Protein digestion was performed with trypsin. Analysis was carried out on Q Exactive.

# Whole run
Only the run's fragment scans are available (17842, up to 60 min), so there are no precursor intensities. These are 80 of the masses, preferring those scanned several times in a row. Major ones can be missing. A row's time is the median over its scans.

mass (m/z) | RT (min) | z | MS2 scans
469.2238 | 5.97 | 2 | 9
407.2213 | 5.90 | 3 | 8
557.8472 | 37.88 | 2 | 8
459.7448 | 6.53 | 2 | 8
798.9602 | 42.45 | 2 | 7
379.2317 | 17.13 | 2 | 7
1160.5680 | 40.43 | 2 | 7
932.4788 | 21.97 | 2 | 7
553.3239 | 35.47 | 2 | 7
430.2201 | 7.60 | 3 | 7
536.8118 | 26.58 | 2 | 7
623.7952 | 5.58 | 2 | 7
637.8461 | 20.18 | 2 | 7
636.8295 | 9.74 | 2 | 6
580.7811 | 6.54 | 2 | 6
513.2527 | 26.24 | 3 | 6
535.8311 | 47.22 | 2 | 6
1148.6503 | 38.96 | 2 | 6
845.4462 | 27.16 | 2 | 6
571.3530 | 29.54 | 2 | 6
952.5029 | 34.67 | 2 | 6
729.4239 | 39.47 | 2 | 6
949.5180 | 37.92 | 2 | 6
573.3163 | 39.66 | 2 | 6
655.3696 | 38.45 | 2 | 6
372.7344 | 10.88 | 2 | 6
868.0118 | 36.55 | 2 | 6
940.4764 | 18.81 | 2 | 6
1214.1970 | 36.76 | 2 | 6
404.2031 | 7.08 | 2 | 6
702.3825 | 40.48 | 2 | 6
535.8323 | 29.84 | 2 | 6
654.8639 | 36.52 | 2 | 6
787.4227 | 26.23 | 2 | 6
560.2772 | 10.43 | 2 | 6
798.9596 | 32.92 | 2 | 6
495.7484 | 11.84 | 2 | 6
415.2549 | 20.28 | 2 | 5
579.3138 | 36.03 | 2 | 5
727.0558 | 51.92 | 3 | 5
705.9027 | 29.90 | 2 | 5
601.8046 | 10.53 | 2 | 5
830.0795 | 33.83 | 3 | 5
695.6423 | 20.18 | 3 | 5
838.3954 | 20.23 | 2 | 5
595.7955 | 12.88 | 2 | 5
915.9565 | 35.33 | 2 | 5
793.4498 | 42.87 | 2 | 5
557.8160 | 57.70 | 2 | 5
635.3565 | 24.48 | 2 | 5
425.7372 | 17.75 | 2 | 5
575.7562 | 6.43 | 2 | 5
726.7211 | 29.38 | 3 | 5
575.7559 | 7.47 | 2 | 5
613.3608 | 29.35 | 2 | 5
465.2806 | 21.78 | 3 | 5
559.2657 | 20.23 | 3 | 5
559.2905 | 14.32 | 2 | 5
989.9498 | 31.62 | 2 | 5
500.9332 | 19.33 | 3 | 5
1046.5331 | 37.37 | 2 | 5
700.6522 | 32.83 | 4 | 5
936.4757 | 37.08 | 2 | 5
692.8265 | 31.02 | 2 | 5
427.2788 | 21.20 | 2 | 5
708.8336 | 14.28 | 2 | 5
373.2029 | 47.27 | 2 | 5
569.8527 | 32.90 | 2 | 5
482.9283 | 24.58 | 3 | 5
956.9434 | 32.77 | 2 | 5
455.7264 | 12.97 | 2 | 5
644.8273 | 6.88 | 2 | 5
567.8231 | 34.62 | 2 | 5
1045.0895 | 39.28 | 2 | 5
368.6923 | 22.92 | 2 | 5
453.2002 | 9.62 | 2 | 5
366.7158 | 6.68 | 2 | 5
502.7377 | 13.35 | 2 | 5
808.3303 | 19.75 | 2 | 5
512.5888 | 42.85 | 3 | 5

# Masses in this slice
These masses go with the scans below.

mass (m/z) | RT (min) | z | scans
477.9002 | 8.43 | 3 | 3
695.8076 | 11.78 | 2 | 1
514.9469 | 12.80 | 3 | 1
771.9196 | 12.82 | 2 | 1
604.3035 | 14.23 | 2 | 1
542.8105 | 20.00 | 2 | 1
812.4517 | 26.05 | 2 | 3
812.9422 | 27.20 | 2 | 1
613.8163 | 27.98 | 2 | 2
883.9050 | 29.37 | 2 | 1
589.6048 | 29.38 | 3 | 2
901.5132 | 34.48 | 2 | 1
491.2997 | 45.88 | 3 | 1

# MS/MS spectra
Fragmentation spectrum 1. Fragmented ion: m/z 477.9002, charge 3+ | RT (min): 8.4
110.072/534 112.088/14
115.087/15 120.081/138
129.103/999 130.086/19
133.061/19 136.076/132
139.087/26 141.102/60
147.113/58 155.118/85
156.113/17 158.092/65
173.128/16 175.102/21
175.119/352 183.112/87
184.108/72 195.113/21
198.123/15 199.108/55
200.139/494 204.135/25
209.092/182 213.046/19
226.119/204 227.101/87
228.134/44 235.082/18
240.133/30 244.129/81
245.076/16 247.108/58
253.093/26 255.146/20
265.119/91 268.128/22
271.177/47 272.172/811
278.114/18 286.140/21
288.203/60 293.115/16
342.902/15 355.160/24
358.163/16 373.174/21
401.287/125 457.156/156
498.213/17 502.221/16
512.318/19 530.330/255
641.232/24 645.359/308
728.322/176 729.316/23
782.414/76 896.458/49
Proposed peptides:
1. DKEYNHDEIIR (prob. 98%)
Peak assignments: imm(H) 110.072, y1 175.119, y5 645.359, y4 530.330, b2-H2O 226.119, imm(Y) 136.076, y3 401.287, b2-NH3 227.101, b2 244.129, y6 782.414, y1-NH3 158.092, y2 288.203, y7 896.458, y2-NH3 271.177, b3-H2O 355.160, b3 373.174, y4-H2O 512.318, int. DEI 358.163, imm(R-NH3) 112.088

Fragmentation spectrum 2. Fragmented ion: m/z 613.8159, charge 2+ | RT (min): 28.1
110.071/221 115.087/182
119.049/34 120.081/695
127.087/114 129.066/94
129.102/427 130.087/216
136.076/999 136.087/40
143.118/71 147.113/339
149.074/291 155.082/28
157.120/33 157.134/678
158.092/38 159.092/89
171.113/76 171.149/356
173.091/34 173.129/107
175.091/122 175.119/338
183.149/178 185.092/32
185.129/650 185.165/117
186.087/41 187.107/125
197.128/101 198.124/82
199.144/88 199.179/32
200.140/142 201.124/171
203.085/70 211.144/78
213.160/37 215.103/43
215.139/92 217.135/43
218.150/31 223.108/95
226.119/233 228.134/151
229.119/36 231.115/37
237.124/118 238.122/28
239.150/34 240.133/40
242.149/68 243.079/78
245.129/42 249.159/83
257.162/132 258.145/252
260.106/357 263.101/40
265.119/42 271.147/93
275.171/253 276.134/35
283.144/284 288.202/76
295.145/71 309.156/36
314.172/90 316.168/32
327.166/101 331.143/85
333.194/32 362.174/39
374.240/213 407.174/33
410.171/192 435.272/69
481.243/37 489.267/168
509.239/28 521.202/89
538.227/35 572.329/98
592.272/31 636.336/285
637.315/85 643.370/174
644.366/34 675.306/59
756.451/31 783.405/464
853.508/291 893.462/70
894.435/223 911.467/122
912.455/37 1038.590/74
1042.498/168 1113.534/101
Proposed peptides:
1. LAMQFFDVQK (prob. 99%)
Peak assignments: imm(F) 120.081, a2 157.134, b2 185.129, y6 783.405, y1-H2O 129.102, y1 147.113, y5 636.336, y2 275.171, y2-NH3 258.145, y7-NH3 894.435, y1-NH3 130.087, y3 374.240, int. FFD 410.171, y8 1042.498, y4 489.267, y2-H2O 257.162, y7 911.467, y9 1113.534, int. AMQ 331.143, int. FDV 362.174, int. QFFD 538.227, int. MQF 407.174, b3 316.168, int. FFDV 509.239

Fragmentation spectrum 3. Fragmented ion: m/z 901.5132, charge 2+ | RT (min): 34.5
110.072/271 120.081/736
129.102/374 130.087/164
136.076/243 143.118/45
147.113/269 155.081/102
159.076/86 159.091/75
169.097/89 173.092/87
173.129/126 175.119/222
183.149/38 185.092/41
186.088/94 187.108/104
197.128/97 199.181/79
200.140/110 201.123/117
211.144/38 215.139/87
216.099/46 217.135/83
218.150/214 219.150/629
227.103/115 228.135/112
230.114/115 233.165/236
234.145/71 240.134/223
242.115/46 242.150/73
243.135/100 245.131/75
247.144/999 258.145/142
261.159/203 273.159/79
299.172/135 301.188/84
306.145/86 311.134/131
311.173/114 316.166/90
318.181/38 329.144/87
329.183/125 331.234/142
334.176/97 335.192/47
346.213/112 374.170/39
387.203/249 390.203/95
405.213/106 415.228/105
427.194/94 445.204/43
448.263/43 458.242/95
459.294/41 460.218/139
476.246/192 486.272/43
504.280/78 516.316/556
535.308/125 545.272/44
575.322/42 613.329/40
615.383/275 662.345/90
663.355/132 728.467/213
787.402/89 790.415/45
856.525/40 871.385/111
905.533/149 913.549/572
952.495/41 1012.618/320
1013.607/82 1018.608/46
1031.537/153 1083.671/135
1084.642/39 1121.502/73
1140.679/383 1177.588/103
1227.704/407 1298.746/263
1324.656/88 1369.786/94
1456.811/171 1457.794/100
Proposed peptides:
1. VFVSAASGAVGQIVGQLAK (prob. 50%)
2. VFVSAASGAVGQLVGQLAK (prob. 50%)
Mass alone cannot separate the I and L versions.
Peak assignments, assuming the first: b2 247.144, imm(F) 120.081, a2 219.150, y9 913.549, y5 516.316, y13 1227.704, y12 1140.679, y1-H2O 129.102, y10 1012.618, y6 615.383, y1 147.113, y14 1298.746, int. VSA-H2O 240.134, y2 218.150, y7 728.467, y16 1456.811, y1-NH3 130.087, y3 331.234, int. VSA 258.145, int. GQI 299.172, int. VSAA 329.183, y2-NH3 201.123, int. SAA 230.114, int. GAV 228.135, b3 346.213, y2-H2O 200.140, int. FVSA 405.213, int. VS 187.108, int. FVS 334.176, int. GQ 186.088, y15 1369.786, int. FVS-H2O 316.166, b7 662.345, int. VS-H2O 169.097, int. SA 159.076, b5 504.280, int. QI 242.150, int. ASG 216.099, b9 790.415, b5-H2O 486.272, b6 575.322, y4 459.294, y8 856.525

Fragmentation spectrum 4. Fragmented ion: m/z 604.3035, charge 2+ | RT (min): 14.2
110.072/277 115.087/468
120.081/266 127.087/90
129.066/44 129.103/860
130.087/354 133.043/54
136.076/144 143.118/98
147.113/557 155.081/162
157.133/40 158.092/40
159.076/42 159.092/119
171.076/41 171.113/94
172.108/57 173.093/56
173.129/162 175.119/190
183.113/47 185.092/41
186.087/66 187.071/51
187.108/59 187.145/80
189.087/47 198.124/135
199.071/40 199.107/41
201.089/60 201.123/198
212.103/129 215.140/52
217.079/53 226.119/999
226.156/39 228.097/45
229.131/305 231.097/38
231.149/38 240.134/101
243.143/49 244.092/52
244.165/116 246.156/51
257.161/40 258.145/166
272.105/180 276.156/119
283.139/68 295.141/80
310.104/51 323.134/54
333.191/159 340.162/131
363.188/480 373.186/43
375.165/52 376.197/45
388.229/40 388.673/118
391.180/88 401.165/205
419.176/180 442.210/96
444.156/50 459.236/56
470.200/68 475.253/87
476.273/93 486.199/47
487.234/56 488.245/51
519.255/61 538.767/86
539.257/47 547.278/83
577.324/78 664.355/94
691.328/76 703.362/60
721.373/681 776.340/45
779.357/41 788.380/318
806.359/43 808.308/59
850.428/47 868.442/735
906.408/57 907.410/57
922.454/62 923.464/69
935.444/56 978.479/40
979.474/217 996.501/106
Proposed peptides:
1. GGPQFGSTISEK (prob. 99%)
Peak assignments: y1-H2O 129.103, y8 868.442, y7 721.373, y1 147.113, y3 363.188, y1-NH3 130.087, imm(F) 120.081, y9-NH3 979.474, y2-H2O 258.145, b4 340.162, b3 212.103, y2 276.156, y9 996.501, y6 664.355, y4 476.273, y10-NH3(2+) 538.767, y10(2+) 547.278, y5 577.324, b5-NH3 470.200, int. GPQ 283.139, y7-H2O 703.362, a5 459.236, b5 487.234, b4-NH3 323.134, y8-H2O 850.428, int. PQF 373.186

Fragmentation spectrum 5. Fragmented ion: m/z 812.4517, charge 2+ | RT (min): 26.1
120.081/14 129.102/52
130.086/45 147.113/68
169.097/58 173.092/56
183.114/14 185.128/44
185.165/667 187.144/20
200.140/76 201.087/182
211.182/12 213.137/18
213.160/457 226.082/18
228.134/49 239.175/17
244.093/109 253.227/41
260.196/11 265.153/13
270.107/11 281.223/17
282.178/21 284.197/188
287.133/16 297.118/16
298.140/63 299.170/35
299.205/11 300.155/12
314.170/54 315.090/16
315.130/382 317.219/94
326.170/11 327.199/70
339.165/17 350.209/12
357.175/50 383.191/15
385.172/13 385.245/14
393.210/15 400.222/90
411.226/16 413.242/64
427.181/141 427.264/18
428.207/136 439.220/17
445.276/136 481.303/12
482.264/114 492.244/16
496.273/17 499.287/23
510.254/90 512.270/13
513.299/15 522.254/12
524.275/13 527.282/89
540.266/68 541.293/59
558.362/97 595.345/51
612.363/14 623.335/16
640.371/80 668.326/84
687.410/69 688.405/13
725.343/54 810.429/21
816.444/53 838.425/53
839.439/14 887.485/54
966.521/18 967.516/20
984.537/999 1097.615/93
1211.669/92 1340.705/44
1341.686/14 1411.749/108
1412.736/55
Proposed peptides:
1. VIAENLPAEEIQGLK (prob. 99%)
Peak assignments: y9 984.537, a2 185.165, b2 213.160, int. AEN 315.130, b3 284.197, int. AE 201.087, int. PAEE 427.181, y4 445.276, int. EN 244.093, y13 1411.749, y5 558.362, y3 317.219, y10 1097.615, y11 1211.669, b5-NH3 510.254, b5 527.282, int. PAEEIQ 668.326, b6 640.371, int. NL-CO 200.140, y6 687.410, y1 147.113, int. PAEEI 540.266, b4 413.242, int. PAE 298.140, int. PA 169.097, int. AE-CO 173.092, y8 887.485, int. IAE 314.170, y7 816.444, y1-H2O 129.102, int. ENL 357.175, int. NL 228.134, y1-NH3 130.086, int. IA 185.128, y12 1340.705, int. IQG 299.170, a5 499.287, y9-NH3 967.516, y4-H2O 427.264, y9-H2O 966.521, int. EN-H2O 226.082, int. ENL-H2O 339.165, b6-NH3 623.335, int. LPAE 411.226, int. AEN-H2O 297.118, a4 385.245, y2 260.196

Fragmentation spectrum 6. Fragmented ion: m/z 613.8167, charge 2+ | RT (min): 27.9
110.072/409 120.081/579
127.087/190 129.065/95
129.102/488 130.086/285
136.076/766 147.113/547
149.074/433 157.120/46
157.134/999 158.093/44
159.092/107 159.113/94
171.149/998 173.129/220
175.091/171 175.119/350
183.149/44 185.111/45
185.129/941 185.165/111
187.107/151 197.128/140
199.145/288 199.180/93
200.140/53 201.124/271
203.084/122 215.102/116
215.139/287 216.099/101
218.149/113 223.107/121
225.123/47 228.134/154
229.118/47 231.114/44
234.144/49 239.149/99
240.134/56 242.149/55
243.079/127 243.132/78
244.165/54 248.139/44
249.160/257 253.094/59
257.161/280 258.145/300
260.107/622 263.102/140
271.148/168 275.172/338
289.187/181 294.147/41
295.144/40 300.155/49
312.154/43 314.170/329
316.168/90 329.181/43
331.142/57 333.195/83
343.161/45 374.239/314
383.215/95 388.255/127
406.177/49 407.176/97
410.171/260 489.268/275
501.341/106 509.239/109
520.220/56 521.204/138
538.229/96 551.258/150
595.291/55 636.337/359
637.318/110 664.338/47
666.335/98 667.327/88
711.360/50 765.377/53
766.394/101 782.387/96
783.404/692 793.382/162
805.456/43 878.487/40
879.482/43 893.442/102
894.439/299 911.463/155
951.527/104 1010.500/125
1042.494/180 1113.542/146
The same precursor as scan 2 and at about the same time. Recurring here: that scan's y2, y3, y4, y5, y6, y7, y8 and y9.
Proposed peptides:
1. LAMQFFDVQK (prob. 99%)
Peak assignments: a2 157.134, b2 185.129, y6 783.404, imm(F) 120.081, y1 147.113, y1-H2O 129.102, y5 636.337, y2 275.172, y3 374.239, y2-NH3 258.145, y7-NH3 894.439, y1-NH3 130.086, y2-H2O 257.161, y4 489.268, int. FFD 410.171, y8 1042.494, y7 911.463, y9 1113.542, int. FFDV 509.239, int. MQF 407.176, int. QFFD 538.229, b3 316.168, int. AMQ 331.142, int. DVQ 343.161

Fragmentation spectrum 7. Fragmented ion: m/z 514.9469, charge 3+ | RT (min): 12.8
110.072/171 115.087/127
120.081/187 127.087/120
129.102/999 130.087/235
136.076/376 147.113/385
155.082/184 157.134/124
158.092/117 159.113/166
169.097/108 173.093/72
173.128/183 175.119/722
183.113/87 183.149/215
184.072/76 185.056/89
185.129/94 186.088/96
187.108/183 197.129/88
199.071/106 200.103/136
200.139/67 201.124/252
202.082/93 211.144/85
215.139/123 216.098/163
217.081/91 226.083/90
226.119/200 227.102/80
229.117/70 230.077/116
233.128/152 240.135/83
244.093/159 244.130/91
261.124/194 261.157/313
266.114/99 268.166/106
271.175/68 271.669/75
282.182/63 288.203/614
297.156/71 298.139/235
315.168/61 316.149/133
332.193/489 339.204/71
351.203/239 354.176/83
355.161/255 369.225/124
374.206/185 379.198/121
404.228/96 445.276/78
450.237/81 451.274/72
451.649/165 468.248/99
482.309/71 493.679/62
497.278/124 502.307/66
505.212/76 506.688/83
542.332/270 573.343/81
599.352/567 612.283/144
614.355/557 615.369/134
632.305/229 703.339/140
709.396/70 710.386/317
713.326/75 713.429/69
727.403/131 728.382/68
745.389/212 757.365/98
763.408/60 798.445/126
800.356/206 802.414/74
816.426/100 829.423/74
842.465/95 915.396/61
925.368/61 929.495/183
Proposed peptides:
1. NEKPYLAQGPIANK (prob. 99%)
Peak assignments: y1-H2O 129.102, y6 599.352, y3 332.193, y1 147.113, imm(Y) 136.076, y7-NH3 710.386, y2 261.157, y5 542.332, b3-NH3 355.161, y1-NH3 130.087, b5 632.305, b6 745.389, b4-H2O(2+) 226.119, int. PYL 374.206, a2 216.098, b2 244.093, y8 798.445, int. GPI 268.166, b7 816.426, y2-NH3 244.130, b2-H2O 226.083, b3-H2O 354.176, y4 445.276, y5(2+) 271.669, int. GPIA 339.204, int. PIA 282.182, y3-NH3 315.168

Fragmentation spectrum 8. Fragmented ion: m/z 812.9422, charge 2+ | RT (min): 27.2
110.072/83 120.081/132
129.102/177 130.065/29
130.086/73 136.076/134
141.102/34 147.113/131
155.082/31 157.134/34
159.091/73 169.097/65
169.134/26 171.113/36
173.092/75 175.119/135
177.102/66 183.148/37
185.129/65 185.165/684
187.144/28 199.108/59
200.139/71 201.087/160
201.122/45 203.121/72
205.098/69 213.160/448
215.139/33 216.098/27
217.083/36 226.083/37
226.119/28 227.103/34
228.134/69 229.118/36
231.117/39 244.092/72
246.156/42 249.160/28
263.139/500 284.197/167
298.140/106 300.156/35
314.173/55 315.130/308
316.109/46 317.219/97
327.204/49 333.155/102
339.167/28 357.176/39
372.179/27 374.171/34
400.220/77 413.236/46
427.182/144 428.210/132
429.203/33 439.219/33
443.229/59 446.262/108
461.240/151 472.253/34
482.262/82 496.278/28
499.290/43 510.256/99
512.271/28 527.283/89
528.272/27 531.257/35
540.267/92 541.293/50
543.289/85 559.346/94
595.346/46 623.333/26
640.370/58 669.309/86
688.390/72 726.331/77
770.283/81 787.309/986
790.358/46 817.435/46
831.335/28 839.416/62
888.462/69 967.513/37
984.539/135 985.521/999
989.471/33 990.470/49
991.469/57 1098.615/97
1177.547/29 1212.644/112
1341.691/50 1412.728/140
Against scan 5, this peptide measures about 0.98 Da heavier. Shared peaks include that scan's b2, b3, b4, b5, b6, y1 and y3. Shifted by that mass: that scan's y4 to 446.262, y5 to 559.346, y6 to 688.390, y7 to 817.435, y8 to 888.462.
Proposed peptides:
1. VIAENLPAEEIQ[Deamidated]GLK (prob. 99%)
Peak assignments: y9 985.521, a2 185.165, b2 213.160, int. AEN 315.130, y1-H2O 129.102, b3 284.197, int. PAEE 427.182, y13 1412.728, y1 147.113, y11 1212.644, y4 446.262, int. PAE 298.140, b5-NH3 510.256, y3 317.219, y10 1098.615, y5 559.346, int. PAEEI 540.267, b5 527.283, int. PAEEIQ[Deamidated] 669.309, y1-NH3 130.086, y6 688.390, y8 888.462, b6 640.370, int. IAE 314.173, y12 1341.691, y10-NH3(2+) 541.293, b4 413.236, y7 817.435, a5 499.290, int. ENL 357.176, y9-H2O 967.513, int. IQ[Deamidated]G 300.156, int. ENL-H2O 339.167, int. EEI 372.179

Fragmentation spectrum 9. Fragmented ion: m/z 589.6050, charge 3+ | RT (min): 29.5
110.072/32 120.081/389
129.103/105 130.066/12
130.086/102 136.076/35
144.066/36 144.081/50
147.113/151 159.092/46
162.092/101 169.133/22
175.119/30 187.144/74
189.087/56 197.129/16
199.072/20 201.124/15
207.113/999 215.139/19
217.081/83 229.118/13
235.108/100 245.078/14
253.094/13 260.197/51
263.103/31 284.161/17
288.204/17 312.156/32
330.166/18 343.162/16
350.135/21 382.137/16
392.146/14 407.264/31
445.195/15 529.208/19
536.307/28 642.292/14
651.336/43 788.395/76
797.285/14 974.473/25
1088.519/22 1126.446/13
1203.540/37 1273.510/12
Proposed peptides:
1. SFDTLDNWHDEFLK (prob. 99%)
Peak assignments: a2 207.113, imm(F) 120.081, y1 147.113, y1-H2O 129.103, y1-NH3 130.086, b2 235.108, int. DT 217.081, y6 788.395, int. TL-CO 187.144, int. DT-CO 189.087, y2 260.197, imm(W) 159.092, y5 651.336, y9 1203.540, int. DTL-H2O 312.156, imm(H) 110.072, y3 407.264, int. FD 263.103, y4 536.307, y7 974.473, y8 1088.519, b3 350.135, int. DT-H2O 199.072, int. HDEF 529.208, int. TL 215.139, int. DTL 330.166, int. LDN 343.162, int. HDE 382.137, int. TL-H2O 197.129, int. LD-CO 201.124, int. DTLD 445.195, int. DE 245.078, int. DEF 392.146, int. LD 229.118, int. HD 253.094

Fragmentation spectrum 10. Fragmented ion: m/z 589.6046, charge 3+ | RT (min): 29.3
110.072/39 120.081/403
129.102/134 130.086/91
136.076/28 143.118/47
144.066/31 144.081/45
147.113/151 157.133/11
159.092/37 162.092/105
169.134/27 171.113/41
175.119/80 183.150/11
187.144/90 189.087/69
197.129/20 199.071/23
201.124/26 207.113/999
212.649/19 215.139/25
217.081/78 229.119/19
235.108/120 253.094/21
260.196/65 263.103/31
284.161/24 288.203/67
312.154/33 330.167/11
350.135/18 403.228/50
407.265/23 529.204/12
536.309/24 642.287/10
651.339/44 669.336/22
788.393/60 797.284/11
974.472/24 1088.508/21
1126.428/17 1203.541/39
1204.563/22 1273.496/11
The same precursor as scan 9 and at about the same time. Shared peaks include scan 9's y2, y3, y4, y5, y6, y7, y8 and y9.
Proposed peptides:
1. SFDTLDNWHDEFLK (prob. 99%)
Peak assignments: a2 207.113, imm(F) 120.081, y1 147.113, y1-H2O 129.102, b2 235.108, y1-NH3 130.086, int. TL-CO 187.144, int. DT 217.081, int. DT-CO 189.087, y2 260.196, y6 788.393, y5 651.339, y9 1203.541, imm(H) 110.072, imm(W) 159.092, int. DTL-H2O 312.154, int. FD 263.103, int. LD-CO 201.124, int. TL 215.139, y4 536.309, y7 974.472, int. DT-H2O 199.071, y3 407.265, y8 1088.508, int. HD 253.094, int. TL-H2O 197.129, int. LD 229.119, b3 350.135, int. HDEF 529.204, int. DTL 330.167

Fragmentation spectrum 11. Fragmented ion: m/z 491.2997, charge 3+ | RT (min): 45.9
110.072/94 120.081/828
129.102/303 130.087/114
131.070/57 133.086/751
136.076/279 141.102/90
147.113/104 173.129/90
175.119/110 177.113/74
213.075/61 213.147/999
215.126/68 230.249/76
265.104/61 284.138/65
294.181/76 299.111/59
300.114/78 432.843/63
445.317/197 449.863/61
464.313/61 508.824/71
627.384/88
Proposed peptides: unidentified

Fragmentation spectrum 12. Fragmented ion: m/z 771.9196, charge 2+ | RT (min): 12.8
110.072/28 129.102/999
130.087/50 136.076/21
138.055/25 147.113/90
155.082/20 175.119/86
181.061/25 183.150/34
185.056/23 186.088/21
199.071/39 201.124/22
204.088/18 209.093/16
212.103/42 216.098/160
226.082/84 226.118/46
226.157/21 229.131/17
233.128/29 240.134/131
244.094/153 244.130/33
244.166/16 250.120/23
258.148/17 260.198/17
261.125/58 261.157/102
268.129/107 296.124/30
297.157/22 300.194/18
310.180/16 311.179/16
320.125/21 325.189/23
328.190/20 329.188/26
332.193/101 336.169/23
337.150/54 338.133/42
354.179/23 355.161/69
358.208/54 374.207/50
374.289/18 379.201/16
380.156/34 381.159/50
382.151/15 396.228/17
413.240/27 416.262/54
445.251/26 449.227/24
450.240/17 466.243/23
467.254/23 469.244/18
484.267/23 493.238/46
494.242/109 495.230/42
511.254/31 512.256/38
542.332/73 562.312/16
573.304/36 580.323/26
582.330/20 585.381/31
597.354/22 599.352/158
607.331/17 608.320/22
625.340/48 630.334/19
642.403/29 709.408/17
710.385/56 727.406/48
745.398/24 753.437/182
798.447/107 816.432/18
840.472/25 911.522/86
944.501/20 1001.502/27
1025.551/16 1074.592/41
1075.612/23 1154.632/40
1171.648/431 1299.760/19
The same neutral mass as scan 7, at another charge and at about the same time. The peaks in common include scan 7's b6, b7, y1, y2, y3, y5, y6 and y8.
Proposed peptides:
1. NEKPYLAQGPIANK (prob. 99%)
Peak assignments: y1-H2O 129.102, y11 1171.648, a2 216.098, y6 599.352, b2 244.094, y8 798.447, y2 261.157, y3 332.193, y1 147.113, y9 911.522, b2-H2O 226.082, y5 542.332, b3-NH3 355.161, y7-NH3 710.385, int. PYL 374.207, y1-NH3 130.087, y7 727.406, y10 1074.592, y11-NH3 1154.632, int. PYLAQ 573.304, y2-NH3 244.130, b9 1001.502, b6 745.398, b3-H2O 354.179, imm(Y) 136.076, y6-NH3 582.330, b8 944.501, y12 1299.760, b7 816.432, b4 469.244

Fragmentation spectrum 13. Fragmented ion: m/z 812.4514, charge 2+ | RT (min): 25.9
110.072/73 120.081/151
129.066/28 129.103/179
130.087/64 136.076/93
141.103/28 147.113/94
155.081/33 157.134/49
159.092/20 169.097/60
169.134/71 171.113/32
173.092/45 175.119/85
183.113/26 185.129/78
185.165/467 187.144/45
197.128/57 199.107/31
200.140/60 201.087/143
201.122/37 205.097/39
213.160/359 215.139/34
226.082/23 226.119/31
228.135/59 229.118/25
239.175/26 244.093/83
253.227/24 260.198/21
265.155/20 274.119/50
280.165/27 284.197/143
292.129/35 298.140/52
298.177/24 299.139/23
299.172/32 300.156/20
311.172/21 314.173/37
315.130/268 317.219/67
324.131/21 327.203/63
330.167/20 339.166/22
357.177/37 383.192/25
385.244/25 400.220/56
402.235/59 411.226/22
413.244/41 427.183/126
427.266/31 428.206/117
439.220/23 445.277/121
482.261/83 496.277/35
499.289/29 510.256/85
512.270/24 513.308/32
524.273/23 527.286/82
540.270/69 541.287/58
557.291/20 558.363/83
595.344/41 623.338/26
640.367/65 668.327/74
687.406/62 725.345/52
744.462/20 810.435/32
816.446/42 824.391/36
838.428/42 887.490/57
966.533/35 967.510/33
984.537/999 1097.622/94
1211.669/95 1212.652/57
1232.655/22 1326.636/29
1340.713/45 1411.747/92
Same precursor as scan 5 and at about the same time. Shared peaks include that scan's y6, y7, y8, y9, y10, y11, y12 and y13.
Proposed peptides:
1. VIAENLPAEEIQGLK (prob. 99%)
Peak assignments: y9 984.537, a2 185.165, b2 213.160, int. AEN 315.130, y1-H2O 129.103, b3 284.197, int. AE 201.087, int. PAEE 427.183, y4 445.277, y11 1211.669, y1 147.113, y10 1097.622, y13 1411.747, b5-NH3 510.256, y5 558.363, int. EN 244.093, b5 527.286, int. IA 185.129, int. PAEEIQ 668.327, int. PAEEI 540.270, y3 317.219, b6 640.367, y1-NH3 130.087, y6 687.406, int. PA 169.097, int. NL-CO 200.140, int. NL 228.135, y8 887.490, int. PAE 298.140, int. IA-CO 157.134, int. AE-CO 173.092, y12 1340.713, y7 816.446, b4 413.244, int. IAE 314.173, int. ENL 357.177, y9-H2O 966.533, y9-NH3 967.510, int. GL 171.113, int. IQG 299.172, y4-H2O 427.266, a5 499.289, int. PA-CO 141.103, b6-NH3 623.338, a4 385.244, int. EN-H2O 226.082, int. LPAE 411.226, int. ENL-H2O 339.166, y2 260.198

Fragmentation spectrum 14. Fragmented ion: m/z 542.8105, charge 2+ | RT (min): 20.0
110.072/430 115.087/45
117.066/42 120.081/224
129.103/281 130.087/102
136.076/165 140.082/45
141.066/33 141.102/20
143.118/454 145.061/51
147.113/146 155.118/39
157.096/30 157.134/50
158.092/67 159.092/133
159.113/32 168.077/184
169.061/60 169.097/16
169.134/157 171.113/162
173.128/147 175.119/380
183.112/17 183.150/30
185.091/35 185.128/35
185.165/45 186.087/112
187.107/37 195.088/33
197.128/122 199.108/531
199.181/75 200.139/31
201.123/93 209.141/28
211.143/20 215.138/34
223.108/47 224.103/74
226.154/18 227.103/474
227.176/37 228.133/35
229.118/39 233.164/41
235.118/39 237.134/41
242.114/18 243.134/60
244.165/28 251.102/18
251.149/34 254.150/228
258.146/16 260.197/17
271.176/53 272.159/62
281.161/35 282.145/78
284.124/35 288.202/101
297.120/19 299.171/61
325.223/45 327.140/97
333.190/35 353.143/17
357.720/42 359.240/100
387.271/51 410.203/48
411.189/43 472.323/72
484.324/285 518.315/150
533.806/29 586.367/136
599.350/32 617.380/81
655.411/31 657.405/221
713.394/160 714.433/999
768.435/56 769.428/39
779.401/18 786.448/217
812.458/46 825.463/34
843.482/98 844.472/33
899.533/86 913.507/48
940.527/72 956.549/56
Proposed peptides:
1. QGIEANLALR (prob. 99%)
Peak assignments: y1 175.119, y6 657.405, y7 786.448, b2-H2O 168.077, y5 586.367, b2 186.087, y2 288.202, y3 359.240, y8 899.533, b3-NH3 282.145, y4 472.323, a2 158.092, b3 299.171, b2-NH3 169.061, y9 956.549, y7-H2O 768.435, a3 271.176, b4-H2O 410.203, b4-NH3 411.189, b3-H2O 281.161, prec-H2O(2+) 533.806, b8-H2O 779.401
Likely co-fragmented peptide: GSPEPVMVLR (2+, m/z 542.79): b2 145.061, b3 242.114, y3 387.271, y4 518.315, y5 617.380, y6 714.433, y8 940.527

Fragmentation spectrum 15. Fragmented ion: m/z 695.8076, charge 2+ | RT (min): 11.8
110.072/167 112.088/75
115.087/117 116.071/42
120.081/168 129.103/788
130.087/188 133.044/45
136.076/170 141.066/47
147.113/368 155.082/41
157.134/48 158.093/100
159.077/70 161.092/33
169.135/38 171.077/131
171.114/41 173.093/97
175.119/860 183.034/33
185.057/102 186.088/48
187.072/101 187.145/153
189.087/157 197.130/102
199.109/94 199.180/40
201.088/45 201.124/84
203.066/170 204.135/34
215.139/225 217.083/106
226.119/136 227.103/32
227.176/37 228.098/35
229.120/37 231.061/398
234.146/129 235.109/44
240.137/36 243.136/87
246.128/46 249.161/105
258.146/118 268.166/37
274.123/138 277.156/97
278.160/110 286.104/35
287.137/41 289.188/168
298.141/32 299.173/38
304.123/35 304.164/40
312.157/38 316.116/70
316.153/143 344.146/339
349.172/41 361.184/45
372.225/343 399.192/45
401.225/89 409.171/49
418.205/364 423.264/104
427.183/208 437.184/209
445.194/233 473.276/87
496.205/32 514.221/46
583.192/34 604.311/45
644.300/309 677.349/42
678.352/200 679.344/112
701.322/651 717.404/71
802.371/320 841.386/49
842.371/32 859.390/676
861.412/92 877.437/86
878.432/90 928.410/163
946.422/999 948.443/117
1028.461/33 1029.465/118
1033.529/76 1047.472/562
Proposed peptides:
1. DDLTSGTGPEGGER (prob. 99%)
Peak assignments: y10 946.422, y1 175.119, y9 859.390, y7 701.322, y11 1047.472, b2 231.061, y4 418.205, b3 344.146, y8 802.371, y6 644.300, b4 445.194, int. LT 215.139, b4-H2O 427.183, a2 203.066, y10-H2O 928.410, int. TS 189.087, int. LT-CO 187.145, a3 316.153, int. TS-H2O 171.077, y11-H2O 1029.465, int. LT-H2O 197.130, int. EG 187.072, y1-NH3 158.093, int. PE-CO 199.109, int. DL-CO 201.124, imm(R-NH3) 112.088, int. GT 159.077, y9-H2O 841.386, int. GT-H2O 141.066, y3 361.184, y2-NH3 287.137, int. GP 155.082, y2 304.164, int. DL 229.120, int. TS-CO 161.092, y9-NH3 842.371, int. PE 227.103

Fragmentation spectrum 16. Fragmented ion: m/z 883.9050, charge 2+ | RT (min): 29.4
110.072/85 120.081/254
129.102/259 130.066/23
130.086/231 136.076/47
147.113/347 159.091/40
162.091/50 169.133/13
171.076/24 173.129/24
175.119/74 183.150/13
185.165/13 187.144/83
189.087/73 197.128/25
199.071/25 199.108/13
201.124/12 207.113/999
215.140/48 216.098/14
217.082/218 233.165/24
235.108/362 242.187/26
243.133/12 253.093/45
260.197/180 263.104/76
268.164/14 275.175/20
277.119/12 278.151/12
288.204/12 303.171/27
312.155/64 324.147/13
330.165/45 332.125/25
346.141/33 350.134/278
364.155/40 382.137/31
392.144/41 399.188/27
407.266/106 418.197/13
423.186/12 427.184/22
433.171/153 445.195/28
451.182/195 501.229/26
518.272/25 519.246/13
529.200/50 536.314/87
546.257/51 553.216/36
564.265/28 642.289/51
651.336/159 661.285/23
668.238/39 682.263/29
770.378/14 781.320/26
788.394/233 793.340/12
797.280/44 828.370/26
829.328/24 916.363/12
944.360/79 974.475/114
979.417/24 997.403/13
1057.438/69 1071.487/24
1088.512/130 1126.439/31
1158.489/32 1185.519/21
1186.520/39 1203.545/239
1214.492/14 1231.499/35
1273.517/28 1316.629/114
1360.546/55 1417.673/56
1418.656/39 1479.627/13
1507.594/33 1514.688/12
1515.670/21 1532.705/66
The same neutral mass as scan 9, in a different charge state and at about the same time. Recurring here: scan 9's y2, y3, y4, y5, y6, y7, y8 and y9.
Proposed peptides:
1. SFDTLDNWHDEFLK (prob. 99%)
Peak assignments: a2 207.113, b2 235.108, y1 147.113, b3 350.134, y1-H2O 129.102, imm(F) 120.081, y9 1203.545, y6 788.394, y1-NH3 130.086, int. DT 217.082, b4 451.182, y2 260.197, y5 651.336, b4-H2O 433.171, y8 1088.512, y10 1316.629, y7 974.475, y3 407.266, y4 536.314, imm(H) 110.072, int. TL-CO 187.144, int. FD 263.104, int. DT-CO 189.087, y12 1532.705, int. DTL-H2O 312.155, y11 1417.673, b11 1360.546, b5-H2O 546.257, int. HDEF 529.200, int. TL 215.140, int. HD 253.093, int. DTL 330.165, int. DEF 392.144, imm(W) 159.091, y9-NH3 1186.520, int. DNWH 553.216, b10 1231.499, int. HDE 382.137, b5 564.265, int. DTLD 445.195, y2-H2O 242.187, b3-H2O 332.125, int. TL-H2O 197.128, int. DT-H2O 199.071, y8-NH3 1071.487, b8 979.417, b6-H2O 661.285, y12-NH3 1515.670, y6-H2O 770.378, int. WH 324.147, int. EF 277.119, a4 423.186, b7 793.340, y12-H2O 1514.688

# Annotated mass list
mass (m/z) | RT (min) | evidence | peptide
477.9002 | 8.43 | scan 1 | DKEYNHDEIIR
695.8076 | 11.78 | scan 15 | DDLTSGTGPEGGER
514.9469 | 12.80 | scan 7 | NEKPYLAQGPIANK
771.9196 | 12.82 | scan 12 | NEKPYLAQGPIANK
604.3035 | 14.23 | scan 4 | GGPQFGSTISEK
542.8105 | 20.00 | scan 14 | QGIEANLALR
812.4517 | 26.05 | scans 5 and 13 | VIAENLPAEEIQGLK
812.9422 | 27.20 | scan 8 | VIAENLPAEEIQ[Deamidated]GLK
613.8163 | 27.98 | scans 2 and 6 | LAMQFFDVQK
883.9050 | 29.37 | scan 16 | SFDTLDNWHDEFLK
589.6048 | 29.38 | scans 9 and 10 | SFDTLDNWHDEFLK
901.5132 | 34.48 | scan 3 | VFVSAASGAVGQIVGQLAK (I or L uncertain)
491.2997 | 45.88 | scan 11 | unassigned